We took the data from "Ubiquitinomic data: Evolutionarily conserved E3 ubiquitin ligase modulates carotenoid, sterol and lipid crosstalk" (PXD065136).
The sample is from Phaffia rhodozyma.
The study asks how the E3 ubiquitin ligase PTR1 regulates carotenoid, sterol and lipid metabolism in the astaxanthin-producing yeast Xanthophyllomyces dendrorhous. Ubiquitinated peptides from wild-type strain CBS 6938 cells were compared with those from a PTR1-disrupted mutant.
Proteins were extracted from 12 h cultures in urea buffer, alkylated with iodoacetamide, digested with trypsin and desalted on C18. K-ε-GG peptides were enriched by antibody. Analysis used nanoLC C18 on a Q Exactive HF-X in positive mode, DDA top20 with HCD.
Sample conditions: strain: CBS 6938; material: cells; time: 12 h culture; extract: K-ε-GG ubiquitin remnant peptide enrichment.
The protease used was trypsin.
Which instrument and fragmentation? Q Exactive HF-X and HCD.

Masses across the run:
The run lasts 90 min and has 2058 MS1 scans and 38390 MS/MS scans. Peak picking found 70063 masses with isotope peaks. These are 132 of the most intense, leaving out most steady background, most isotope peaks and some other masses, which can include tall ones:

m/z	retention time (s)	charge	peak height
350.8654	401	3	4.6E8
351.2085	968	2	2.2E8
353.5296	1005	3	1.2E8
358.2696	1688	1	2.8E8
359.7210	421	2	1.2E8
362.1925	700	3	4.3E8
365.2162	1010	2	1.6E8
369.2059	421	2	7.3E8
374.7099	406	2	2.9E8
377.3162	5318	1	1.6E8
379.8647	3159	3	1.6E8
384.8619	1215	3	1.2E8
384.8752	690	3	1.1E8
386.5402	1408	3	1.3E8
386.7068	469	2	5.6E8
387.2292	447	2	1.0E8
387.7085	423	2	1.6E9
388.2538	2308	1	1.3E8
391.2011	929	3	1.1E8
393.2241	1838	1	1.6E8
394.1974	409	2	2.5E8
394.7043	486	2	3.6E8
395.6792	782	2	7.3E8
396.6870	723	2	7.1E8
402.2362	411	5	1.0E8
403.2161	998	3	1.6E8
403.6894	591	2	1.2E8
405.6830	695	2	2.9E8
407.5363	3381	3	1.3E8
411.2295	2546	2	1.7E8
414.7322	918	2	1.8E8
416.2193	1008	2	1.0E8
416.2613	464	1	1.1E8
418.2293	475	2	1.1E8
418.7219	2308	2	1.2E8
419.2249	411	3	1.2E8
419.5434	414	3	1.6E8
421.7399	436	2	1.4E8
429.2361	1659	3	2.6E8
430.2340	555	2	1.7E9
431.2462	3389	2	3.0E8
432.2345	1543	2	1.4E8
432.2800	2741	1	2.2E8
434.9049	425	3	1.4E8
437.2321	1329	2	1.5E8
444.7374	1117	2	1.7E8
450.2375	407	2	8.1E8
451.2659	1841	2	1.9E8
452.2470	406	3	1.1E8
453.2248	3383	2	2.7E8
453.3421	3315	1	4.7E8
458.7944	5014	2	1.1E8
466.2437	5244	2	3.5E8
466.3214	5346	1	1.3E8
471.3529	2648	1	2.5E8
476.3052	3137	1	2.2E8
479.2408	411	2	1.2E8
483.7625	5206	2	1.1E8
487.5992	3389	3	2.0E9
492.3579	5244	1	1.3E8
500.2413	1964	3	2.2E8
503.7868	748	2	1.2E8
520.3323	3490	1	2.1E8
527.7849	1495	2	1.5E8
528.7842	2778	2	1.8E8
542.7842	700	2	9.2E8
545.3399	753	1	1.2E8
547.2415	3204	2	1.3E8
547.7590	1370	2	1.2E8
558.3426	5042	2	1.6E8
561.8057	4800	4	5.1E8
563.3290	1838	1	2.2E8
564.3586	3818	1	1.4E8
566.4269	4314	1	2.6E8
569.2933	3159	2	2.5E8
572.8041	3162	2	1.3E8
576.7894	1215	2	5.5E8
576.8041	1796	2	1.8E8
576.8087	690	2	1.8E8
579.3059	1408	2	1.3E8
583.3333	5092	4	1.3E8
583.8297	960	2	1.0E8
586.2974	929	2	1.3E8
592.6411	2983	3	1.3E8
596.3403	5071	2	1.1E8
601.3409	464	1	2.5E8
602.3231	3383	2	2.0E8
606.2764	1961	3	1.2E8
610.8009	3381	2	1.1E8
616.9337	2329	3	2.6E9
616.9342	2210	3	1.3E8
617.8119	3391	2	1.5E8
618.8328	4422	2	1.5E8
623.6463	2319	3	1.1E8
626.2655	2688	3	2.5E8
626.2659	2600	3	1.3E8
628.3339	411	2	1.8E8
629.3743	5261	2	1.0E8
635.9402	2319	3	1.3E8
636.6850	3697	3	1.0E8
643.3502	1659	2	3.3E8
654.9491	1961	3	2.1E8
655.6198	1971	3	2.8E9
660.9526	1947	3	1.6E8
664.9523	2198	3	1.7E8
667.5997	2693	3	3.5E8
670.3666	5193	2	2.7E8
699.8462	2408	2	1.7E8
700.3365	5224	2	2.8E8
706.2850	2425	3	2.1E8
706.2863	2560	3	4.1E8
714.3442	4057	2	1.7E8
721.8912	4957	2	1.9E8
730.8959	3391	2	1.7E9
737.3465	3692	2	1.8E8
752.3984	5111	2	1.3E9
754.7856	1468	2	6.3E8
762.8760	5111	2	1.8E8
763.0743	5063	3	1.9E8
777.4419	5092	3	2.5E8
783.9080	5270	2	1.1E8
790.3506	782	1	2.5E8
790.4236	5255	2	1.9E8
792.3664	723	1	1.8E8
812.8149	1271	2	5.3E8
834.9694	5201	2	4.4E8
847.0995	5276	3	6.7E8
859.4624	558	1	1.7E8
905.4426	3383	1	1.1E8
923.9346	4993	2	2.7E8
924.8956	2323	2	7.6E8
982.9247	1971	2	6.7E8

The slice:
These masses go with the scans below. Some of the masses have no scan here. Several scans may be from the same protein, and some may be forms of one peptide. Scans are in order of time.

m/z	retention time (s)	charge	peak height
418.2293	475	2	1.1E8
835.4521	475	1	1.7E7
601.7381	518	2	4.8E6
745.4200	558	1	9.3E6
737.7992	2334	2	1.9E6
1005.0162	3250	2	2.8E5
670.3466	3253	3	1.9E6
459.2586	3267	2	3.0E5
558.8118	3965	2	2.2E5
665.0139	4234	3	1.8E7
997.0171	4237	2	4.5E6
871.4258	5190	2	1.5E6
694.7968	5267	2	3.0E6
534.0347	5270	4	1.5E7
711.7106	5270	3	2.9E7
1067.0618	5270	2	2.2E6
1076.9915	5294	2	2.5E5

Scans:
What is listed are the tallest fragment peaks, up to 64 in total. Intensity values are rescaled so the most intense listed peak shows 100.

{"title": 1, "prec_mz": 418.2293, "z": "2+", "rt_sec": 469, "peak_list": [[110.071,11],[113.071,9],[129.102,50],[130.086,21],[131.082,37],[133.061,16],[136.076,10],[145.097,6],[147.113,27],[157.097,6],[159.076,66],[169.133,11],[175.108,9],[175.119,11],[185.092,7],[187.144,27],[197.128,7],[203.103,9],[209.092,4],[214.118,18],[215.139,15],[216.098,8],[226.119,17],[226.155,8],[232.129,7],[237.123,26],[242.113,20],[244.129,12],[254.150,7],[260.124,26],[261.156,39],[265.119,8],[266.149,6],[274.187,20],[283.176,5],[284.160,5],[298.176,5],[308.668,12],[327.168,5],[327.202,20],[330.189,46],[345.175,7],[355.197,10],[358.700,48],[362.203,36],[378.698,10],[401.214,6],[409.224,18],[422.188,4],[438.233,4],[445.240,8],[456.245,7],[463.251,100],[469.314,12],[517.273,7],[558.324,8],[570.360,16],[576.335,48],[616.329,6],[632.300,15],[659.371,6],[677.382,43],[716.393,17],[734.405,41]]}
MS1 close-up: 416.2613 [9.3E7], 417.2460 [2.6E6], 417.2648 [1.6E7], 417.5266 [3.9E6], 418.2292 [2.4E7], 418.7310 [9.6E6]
Assignments: y1 at 147.11, y2 at 261.16, y3 at 362.20, y4 at 463.25, y4^2+ at 232.13, y5 at 576.34, y6 at 677.38, y7 at 734.41, b2 at 159.08, b3 at 260.12, y1-H2O at 129.10, y1-NH3 at 130.09, y2-NH3 at 244.13, y3-NH3 at 345.18, y4-H2O at 445.24, y5-H2O at 558.32, y6-H2O at 659.37, y6-H2O^2+ at 330.19, y7-H2O at 716.39, y7-H2O^2+ at 358.70, b3-H2O at 242.11, b4-H2O at 355.20, b5-H2O at 456.25, a2 at 131.08, p-H2O^2+ at 409.22, internal TT-CO at 175.11, internal TT-H2O at 185.09, internal TL-CO at 187.14, internal TL-H2O at 197.13, internal TT at 203.10, internal TL at 215.14, internal TN at 216.10
Best match: TGTLTTNK
Posterior probability: 0.99

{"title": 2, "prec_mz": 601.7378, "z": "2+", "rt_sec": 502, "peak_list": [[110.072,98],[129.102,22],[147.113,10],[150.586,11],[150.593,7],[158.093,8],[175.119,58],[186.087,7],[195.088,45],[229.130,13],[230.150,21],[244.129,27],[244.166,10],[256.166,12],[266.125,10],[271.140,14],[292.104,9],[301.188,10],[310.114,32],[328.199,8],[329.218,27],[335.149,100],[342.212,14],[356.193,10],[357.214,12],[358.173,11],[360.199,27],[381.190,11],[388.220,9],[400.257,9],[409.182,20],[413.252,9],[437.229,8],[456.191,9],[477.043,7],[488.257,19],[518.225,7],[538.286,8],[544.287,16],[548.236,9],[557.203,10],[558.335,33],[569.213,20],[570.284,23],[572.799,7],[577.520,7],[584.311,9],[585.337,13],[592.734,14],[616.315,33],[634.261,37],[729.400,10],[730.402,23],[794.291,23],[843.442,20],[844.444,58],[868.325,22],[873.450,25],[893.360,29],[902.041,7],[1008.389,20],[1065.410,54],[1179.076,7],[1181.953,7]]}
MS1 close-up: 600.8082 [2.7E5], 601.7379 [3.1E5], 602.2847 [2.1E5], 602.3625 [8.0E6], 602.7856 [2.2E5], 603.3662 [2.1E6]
Assignments: y1 at 175.12, y2 at 335.15, y5 at 634.26, y6 at 794.29, y7 at 893.36, y8 at 1008.39, y9 at 1065.41, b2 at 195.09, b3 at 310.11, b4 at 409.18, b5 at 569.21, b8 at 868.33, y1-NH3 at 158.09, b3-H2O at 292.10, a4 at 381.19, p-H2O^2+ at 592.73, immonium H at 110.07
Best match: HGDVC(+57.02)PSDC(+57.02)R
Posterior probability: 0.99

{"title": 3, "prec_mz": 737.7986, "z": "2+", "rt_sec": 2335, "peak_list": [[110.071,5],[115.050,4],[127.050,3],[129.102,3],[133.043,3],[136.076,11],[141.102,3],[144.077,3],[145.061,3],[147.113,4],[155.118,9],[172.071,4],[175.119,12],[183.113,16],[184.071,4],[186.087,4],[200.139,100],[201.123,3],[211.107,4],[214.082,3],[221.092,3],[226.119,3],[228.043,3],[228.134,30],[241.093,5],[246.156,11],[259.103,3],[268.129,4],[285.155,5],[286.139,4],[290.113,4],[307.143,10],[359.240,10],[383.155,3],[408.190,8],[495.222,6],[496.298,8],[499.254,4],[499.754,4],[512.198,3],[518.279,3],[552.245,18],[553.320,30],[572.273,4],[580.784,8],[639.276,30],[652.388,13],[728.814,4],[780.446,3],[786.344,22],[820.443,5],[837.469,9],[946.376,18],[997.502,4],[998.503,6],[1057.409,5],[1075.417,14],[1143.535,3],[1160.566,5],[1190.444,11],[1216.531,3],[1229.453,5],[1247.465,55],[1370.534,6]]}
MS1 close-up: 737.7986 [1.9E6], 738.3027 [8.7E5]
Assignments: y1 at 147.11, y2 at 307.14, y3 at 408.19, y4 at 495.22, y5 at 552.25, y6 at 639.28, y7 at 786.34, y8 at 946.38, y9 at 1075.42, y10 at 1190.44, y11 at 1247.47, b2 at 228.13, b3 at 285.16, y1-H2O at 129.10, y2-NH3 at 290.11, y9-H2O at 1057.41, y11-H2O at 1229.45, b2-NH3 at 211.11, b3-NH3 at 268.13, b4-NH3 at 383.16, b5-NH3 at 512.20, a2 at 200.14, internal SG-H2O at 127.05, internal SG at 145.06, internal LGD at 286.14, immonium C(cam) at 133.04
Best match: NLGDEC(+57.02)FSGSTC(+57.02)K
Posterior probability: 0.99

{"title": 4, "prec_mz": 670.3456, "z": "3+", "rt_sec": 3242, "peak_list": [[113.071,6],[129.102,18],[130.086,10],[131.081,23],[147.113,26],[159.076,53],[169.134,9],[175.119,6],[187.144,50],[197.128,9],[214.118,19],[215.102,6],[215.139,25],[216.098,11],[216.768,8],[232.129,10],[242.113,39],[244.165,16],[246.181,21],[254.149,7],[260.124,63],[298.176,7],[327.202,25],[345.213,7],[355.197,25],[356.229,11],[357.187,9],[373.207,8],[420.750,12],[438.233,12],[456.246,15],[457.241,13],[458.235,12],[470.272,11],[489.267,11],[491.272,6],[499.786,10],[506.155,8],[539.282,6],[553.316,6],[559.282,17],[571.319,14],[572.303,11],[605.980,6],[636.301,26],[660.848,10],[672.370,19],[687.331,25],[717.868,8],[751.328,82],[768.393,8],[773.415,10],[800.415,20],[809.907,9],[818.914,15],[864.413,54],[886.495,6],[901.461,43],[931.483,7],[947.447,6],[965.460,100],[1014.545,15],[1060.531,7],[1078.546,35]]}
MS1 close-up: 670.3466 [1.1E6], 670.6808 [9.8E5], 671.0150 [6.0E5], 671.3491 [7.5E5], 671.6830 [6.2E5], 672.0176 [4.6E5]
Compared with scan 1, the neutral mass is about 1173.57 Da heavier. Recurring here: that scan's b2, b3 and y1. Moved by the same mass, divided by the ion's charge: that scan's y4^2+ to 818.91 (y13^2+ here).
Assignments: y1 at 147.11, y2 at 246.18, y4 at 489.27, y5 at 636.30, y6 at 751.33, y7 at 864.41, y8 at 965.46, y9 at 1078.55, y10^2+ at 660.85, y11^2+ at 717.87, y12^2+ at 768.39, y13^2+ at 818.91, b2 at 159.08, b3 at 260.12, b4 at 373.21, b8 at 931.48, y1-H2O at 129.10, y1-NH3 at 130.09, y5-CH4SO at 572.30, y6-CH4SO at 687.33, y7-CH4SO at 800.42, y8-CH4SO at 901.46, y8-H2O at 947.45, y9-CH4SO at 1014.55, y9-H2O at 1060.53, y13-H2O^2+ at 809.91, b3-H2O at 242.11, b4-H2O at 355.20, b5-H2O at 456.25, b8-H2O^2+ at 457.24, a2 at 131.08, a3 at 232.13, a4 at 345.21, internal TL-CO at 187.14, internal TL-H2O at 197.13, internal TL at 215.14, internal TN at 216.10, internal K(+114.04)L at 356.23, internal NK(+114.04) at 357.19, internal TNK(+114.04) at 458.24, internal NK(+114.04)L at 470.27, internal DM(+15.99)NE at 506.16, internal TTNK(+114.04) at 559.28, internal TNK(+114.04)L at 571.32
Best match: TGTLTTNK(+114.04)LTIDM(+15.99)NEVK
Posterior probability: 0.99

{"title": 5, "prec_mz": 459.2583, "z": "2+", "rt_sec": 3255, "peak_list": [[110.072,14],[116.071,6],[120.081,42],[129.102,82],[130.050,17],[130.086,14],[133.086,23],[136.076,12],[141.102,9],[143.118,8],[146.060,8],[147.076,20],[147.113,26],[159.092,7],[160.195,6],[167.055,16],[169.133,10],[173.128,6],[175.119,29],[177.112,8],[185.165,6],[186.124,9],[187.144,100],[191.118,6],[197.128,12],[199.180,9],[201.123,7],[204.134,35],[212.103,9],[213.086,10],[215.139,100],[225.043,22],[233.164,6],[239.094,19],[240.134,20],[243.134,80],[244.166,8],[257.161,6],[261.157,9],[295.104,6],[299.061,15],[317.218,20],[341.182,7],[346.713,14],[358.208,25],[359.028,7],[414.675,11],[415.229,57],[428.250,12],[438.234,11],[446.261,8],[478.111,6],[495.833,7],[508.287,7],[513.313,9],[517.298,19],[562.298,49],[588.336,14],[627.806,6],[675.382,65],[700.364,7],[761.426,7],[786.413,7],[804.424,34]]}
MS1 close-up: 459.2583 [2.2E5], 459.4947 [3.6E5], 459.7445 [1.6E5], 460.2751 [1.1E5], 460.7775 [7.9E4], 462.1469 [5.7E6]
Assignments: y1 at 147.11, y2 at 261.16, y3 at 358.21, y4 at 415.23, y5 at 562.30, y6 at 675.38, y7 at 804.42, b2 at 243.13, y1-H2O at 129.10, y1-NH3 at 130.09, y3-NH3 at 341.18, y7-H2O at 786.41, a2 at 215.14, internal PN at 212.10, immonium F at 120.08
Best match: IEIFGPNK
Posterior probability: 0.99

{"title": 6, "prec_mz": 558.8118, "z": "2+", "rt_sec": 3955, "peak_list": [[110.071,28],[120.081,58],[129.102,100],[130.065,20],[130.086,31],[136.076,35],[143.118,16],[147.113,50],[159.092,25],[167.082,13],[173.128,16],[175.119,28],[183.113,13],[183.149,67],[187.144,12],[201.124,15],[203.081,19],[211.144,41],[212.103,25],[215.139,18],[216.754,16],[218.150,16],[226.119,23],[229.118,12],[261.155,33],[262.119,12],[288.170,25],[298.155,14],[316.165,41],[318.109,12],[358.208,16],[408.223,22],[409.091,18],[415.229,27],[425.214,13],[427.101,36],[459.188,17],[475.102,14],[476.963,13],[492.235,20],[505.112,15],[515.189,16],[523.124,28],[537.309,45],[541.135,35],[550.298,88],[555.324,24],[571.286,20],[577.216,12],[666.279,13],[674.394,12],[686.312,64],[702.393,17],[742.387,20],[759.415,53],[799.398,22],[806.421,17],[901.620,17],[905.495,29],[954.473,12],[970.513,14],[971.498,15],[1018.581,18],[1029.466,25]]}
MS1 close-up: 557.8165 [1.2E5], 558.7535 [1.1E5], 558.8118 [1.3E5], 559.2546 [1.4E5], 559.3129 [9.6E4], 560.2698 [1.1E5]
Assignments: y1 at 147.11, y2 at 261.16, y3 at 358.21, y4 at 415.23, b4 at 555.32, b5 at 702.39, b6 at 759.42, b8 at 970.51, y1-H2O at 129.10, y1-NH3 at 130.09, b3-NH3 at 425.21, b4-H2O at 537.31, b6-NH3 at 742.39, a5 at 674.39, p-NH3^2+ at 550.30, immonium F at 120.08
Best match: (+43.01)-RIEIFGPNK
Posterior probability: 0.50

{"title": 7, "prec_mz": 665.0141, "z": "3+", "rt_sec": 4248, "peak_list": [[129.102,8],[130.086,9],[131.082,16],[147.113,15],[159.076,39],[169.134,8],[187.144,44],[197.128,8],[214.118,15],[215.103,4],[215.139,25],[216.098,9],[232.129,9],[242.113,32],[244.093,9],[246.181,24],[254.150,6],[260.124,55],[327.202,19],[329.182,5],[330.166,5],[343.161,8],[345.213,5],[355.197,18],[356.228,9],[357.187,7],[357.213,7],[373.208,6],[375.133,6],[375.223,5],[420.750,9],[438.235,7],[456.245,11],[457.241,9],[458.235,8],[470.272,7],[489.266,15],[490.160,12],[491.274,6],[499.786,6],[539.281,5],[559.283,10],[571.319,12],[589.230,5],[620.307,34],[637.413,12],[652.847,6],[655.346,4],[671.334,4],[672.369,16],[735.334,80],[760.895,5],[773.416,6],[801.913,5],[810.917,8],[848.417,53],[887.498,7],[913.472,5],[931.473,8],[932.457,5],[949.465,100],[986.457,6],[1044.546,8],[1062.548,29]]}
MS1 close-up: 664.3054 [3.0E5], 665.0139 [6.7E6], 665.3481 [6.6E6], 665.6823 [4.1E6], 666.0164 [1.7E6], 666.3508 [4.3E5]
Compared with scan 4, the neutral mass is about 15.99 Da lighter. Shared peaks include scan 4's b2, b3, b4, y1, y2 and y4. Shifted by that mass: scan 4's y5 to 620.31, y6 to 735.33, y7 to 848.42, y8 to 949.47, y9 to 1062.55.
Assignments: y1 at 147.11, y2 at 246.18, y3 at 375.22, y4 at 489.27, y5 at 620.31, y6 at 735.33, y7 at 848.42, y8 at 949.47, y9 at 1062.55, y10^2+ at 652.85, y13^2+ at 810.92, b2 at 159.08, b3 at 260.12, b4 at 373.21, y1-H2O at 129.10, y1-NH3 at 130.09, y3-H2O at 357.21, y9-H2O at 1044.55, y13-H2O^2+ at 801.91, b3-H2O at 242.11, b4-H2O at 355.20, b5-H2O at 456.25, b7-H2O at 671.33, b8-H2O at 913.47, b8-H2O^2+ at 457.24, a2 at 131.08, a3 at 232.13, a4 at 345.21, internal TL-CO at 187.14, internal TL-H2O at 197.13, internal TL at 215.14, internal TN at 216.10, internal NE at 244.09, internal TID at 330.17, internal NEV at 343.16, internal K(+114.04)L at 356.23, internal NK(+114.04) at 357.19, internal MNE at 375.13, internal TNK(+114.04) at 458.24, internal NK(+114.04)L at 470.27, internal DMNE at 490.16, internal TTNK(+114.04) at 559.28, internal TNK(+114.04)L at 571.32
Best match: TGTLTTNK(+114.04)LTIDMNEVK
Posterior probability: 0.99

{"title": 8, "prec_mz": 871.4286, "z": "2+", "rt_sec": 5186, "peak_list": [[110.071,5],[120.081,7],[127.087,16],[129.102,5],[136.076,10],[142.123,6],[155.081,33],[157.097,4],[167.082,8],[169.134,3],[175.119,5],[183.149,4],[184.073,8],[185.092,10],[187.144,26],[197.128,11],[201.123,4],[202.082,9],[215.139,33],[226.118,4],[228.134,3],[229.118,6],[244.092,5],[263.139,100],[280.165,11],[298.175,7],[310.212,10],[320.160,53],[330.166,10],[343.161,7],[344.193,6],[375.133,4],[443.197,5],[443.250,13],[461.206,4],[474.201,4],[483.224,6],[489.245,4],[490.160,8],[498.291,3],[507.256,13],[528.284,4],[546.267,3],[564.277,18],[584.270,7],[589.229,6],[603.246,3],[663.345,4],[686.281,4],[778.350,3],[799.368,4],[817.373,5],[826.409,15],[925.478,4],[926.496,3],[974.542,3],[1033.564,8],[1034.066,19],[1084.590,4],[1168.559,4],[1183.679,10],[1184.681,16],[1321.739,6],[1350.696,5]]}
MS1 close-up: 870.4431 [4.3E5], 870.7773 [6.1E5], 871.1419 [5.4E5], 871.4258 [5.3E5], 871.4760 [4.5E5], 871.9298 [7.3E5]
Assignments: y2 at 263.14, y3 at 320.16, y4 at 483.22, y5 at 584.27, y6 at 826.41, y7 at 925.48, y9 at 1168.56, b2 at 215.14, b4 at 443.25, b7 at 817.37, b2-H2O at 197.13, b3-H2O at 310.21, b7-H2O at 799.37, a2 at 187.14, internal GP-CO at 127.09, internal GP at 155.08, internal ID-CO at 201.12, internal ID at 229.12, internal NE at 244.09, internal TID at 330.17, internal NEV at 343.16, internal K(+114.04)T at 344.19, internal MNE at 375.13, internal TIDM at 461.21, internal IDMN at 474.20, internal K(+114.04)TY-H2O at 489.25, internal DMNE at 490.16, internal K(+114.04)TY at 507.26, internal K(+114.04)TYG at 564.28, immonium F at 120.08, immonium Y at 136.08
Best match: LTIDMNEVK(+114.04)TYGPF
Posterior probability: 0.99

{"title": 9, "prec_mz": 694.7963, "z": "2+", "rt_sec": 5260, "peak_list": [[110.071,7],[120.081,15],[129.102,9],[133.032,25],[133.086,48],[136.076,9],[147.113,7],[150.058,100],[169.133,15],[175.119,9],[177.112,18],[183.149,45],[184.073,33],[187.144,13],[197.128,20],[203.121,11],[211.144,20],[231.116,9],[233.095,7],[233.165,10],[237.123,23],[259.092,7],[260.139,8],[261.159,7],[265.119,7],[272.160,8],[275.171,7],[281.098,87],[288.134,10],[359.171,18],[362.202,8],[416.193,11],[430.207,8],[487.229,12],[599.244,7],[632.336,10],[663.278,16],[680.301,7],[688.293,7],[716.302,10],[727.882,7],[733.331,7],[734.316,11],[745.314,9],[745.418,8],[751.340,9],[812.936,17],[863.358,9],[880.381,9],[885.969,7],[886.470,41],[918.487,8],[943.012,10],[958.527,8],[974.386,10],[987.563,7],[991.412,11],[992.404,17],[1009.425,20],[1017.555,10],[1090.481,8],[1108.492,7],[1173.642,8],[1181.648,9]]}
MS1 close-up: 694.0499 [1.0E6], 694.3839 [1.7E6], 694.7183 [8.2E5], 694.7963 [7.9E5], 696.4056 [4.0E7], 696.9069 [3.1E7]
Assignments: y1 at 150.06, y2 at 281.10, b2 at 265.12, b6 at 680.30, b7 at 751.34, b8 at 880.38, b9 at 1009.43, b10 at 1108.49, b6-NH3 at 663.28, b7-H2O at 733.33, b7-NH3 at 734.32, b8-NH3 at 863.36, b9-H2O at 991.41, b9-NH3 at 992.40, b10-H2O at 1090.48, a2 at 237.12, internal PFN at 359.17, internal GPFN at 416.19, internal PFNA at 430.21, internal PFNAEE at 688.29, immonium F at 120.08, immonium Y at 136.08
Best match: TYGPFNAEEVMM
Posterior probability: 0.99

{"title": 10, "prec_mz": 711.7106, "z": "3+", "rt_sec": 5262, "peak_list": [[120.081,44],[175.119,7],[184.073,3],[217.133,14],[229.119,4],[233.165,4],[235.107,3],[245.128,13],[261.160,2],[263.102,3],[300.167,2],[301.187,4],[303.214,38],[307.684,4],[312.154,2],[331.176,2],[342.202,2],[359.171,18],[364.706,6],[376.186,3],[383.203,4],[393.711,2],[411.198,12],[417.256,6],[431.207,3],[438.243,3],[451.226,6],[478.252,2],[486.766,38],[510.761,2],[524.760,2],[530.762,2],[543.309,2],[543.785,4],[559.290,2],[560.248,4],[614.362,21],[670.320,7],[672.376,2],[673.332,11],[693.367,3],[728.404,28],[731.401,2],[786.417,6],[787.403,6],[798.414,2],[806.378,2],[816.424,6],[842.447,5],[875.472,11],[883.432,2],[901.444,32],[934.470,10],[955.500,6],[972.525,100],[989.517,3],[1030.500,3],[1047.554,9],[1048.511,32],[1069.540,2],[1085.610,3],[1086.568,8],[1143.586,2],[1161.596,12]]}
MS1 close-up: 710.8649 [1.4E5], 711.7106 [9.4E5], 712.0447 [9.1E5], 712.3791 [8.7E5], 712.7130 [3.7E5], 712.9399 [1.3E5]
Assignments: y1 at 175.12, y2 at 303.21, y5 at 614.36, y5^2+ at 307.68, y6 at 728.40, y6^2+ at 364.71, y7 at 875.47, y7^2+ at 438.24, y8 at 972.53, y8^2+ at 486.77, y9 at 1085.61, y9^2+ at 543.31, b2 at 300.17, b3 at 431.21, b4 at 560.25, b5 at 673.33, b6 at 786.42, b6^2+ at 393.71, b7 at 901.44, b7^2+ at 451.23, b8 at 1048.51, b8^2+ at 524.76, b9 at 1161.60, y8-NH3 at 955.50, y8-NH3^2+ at 478.25, b7-H2O at 883.43, b8-H2O at 1030.50, b9-H2O at 1143.59, internal PF-CO at 217.13, internal LD at 229.12, internal FI-CO at 233.17, internal DF-CO at 235.11, internal PF at 245.13, internal FI at 261.16, internal DF at 263.10, internal PVD at 312.15, internal LLD at 342.20, internal PFN at 359.17, internal LDF at 376.19, internal PFNPVD at 670.32, immonium F at 120.08
Best match: K(+114.04)GMELLDFIPFNPVDKR
Posterior probability: 0.99

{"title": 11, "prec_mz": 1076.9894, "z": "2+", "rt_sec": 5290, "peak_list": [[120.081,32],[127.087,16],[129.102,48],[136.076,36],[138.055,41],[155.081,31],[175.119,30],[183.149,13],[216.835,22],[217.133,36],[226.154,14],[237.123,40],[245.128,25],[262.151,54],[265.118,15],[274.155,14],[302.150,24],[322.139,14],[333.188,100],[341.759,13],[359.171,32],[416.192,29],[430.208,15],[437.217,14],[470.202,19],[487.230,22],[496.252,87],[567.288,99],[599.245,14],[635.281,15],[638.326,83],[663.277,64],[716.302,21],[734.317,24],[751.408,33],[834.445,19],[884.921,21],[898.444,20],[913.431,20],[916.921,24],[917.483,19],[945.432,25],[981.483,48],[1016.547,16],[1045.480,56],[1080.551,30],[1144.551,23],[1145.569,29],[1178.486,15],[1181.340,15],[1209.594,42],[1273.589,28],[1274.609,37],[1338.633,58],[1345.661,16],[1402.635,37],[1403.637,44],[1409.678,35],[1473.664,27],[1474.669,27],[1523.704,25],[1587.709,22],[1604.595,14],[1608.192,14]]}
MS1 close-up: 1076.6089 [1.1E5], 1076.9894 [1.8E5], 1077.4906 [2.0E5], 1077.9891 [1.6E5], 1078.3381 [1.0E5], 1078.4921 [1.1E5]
Assignments: y1 at 175.12, y2 at 262.15, y3 at 333.19, y4 at 496.25, y5 at 567.29, y6 at 638.33, y7 at 751.41, y8 at 898.44, y9 at 1045.48, y10 at 1144.55, y11 at 1273.59, y12 at 1402.64, y13 at 1473.66, y14 at 1587.71, b2 at 265.12, b3 at 322.14, y8-CH4SO at 834.45, y9-CH4SO at 981.48, y10-CH4SO at 1080.55, y11-CH4SO at 1209.59, y12-CH4SO at 1338.63, y13-CH4SO at 1409.68, b6-NH3 at 663.28, b7-NH3 at 734.32, a2 at 237.12, internal GP-CO at 127.09, internal GP at 155.08, internal PF-CO at 217.13, internal PF at 245.13, internal GPF at 302.15, internal PFN at 359.17, internal GPFN at 416.19, internal PFNA at 430.21, immonium F at 120.08, immonium Y at 136.08, y12 M+1 at 1403.64, y13 M+1 at 1474.67
Best match: TYGPFNAEEVM(+15.99)M(+15.99)LAAYASR
Posterior probability: 0.99

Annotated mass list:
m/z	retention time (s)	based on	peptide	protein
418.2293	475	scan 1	TGTLTTNK	Plasma membrane ATPase (A0A0F7SPR8)
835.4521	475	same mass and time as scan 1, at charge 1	TGTLTTNK	Plasma membrane ATPase (A0A0F7SPR8)
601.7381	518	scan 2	HGDVC(+57.02)PSDC(+57.02)R	Plasma membrane ATPase (A0A0F7SPR8)
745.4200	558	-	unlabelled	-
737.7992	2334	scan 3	NLGDEC(+57.02)FSGSTC(+57.02)K	Plasma membrane ATPase (A0A0F7SPR8)
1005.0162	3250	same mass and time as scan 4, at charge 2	TGTLTTNK(+114.04)LTIDM(+15.99)NEVK	Plasma membrane ATPase (A0A0F7SPR8)
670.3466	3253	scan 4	TGTLTTNK(+114.04)LTIDM(+15.99)NEVK	Plasma membrane ATPase (A0A0F7SPR8)
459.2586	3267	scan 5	IEIFGPNK	Plasma membrane ATPase (A0A0F7SPR8)
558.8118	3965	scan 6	(+43.01)-RIEIFGPNK (only a guess)	Plasma membrane ATPase (A0A0F7SPR8), if the peptide is right
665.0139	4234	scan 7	TGTLTTNK(+114.04)LTIDMNEVK	Plasma membrane ATPase (A0A0F7SPR8)
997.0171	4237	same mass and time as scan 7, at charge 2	TGTLTTNK(+114.04)LTIDMNEVK	Plasma membrane ATPase (A0A0F7SPR8)
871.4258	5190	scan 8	LTIDMNEVK(+114.04)TYGPF	Plasma membrane ATPase (A0A0F7SPR8)
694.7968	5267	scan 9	TYGPFNAEEVMM	Plasma membrane ATPase (A0A0F7SPR8)
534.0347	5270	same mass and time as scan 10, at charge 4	K(+114.04)GMELLDFIPFNPVDKR	Plasma membrane ATPase (A0A0F7SPR8)
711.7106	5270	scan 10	K(+114.04)GMELLDFIPFNPVDKR	Plasma membrane ATPase (A0A0F7SPR8)
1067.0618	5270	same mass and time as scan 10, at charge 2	K(+114.04)GMELLDFIPFNPVDKR	Plasma membrane ATPase (A0A0F7SPR8)
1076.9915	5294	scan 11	TYGPFNAEEVM(+15.99)M(+15.99)LAAYASR	Plasma membrane ATPase (A0A0F7SPR8)

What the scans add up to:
- Scans 1, 2, 3, 4, 5, 7, 8, 9, 10 and 11: 9 peptides of Plasma membrane ATPase (A0A0F7SPR8, Phaffia rhodozyma). These scans cover residues 88-95, 204-213, 237-249, 378-413 and 436-452 of its 981 residues. Scan 6 may belong here too.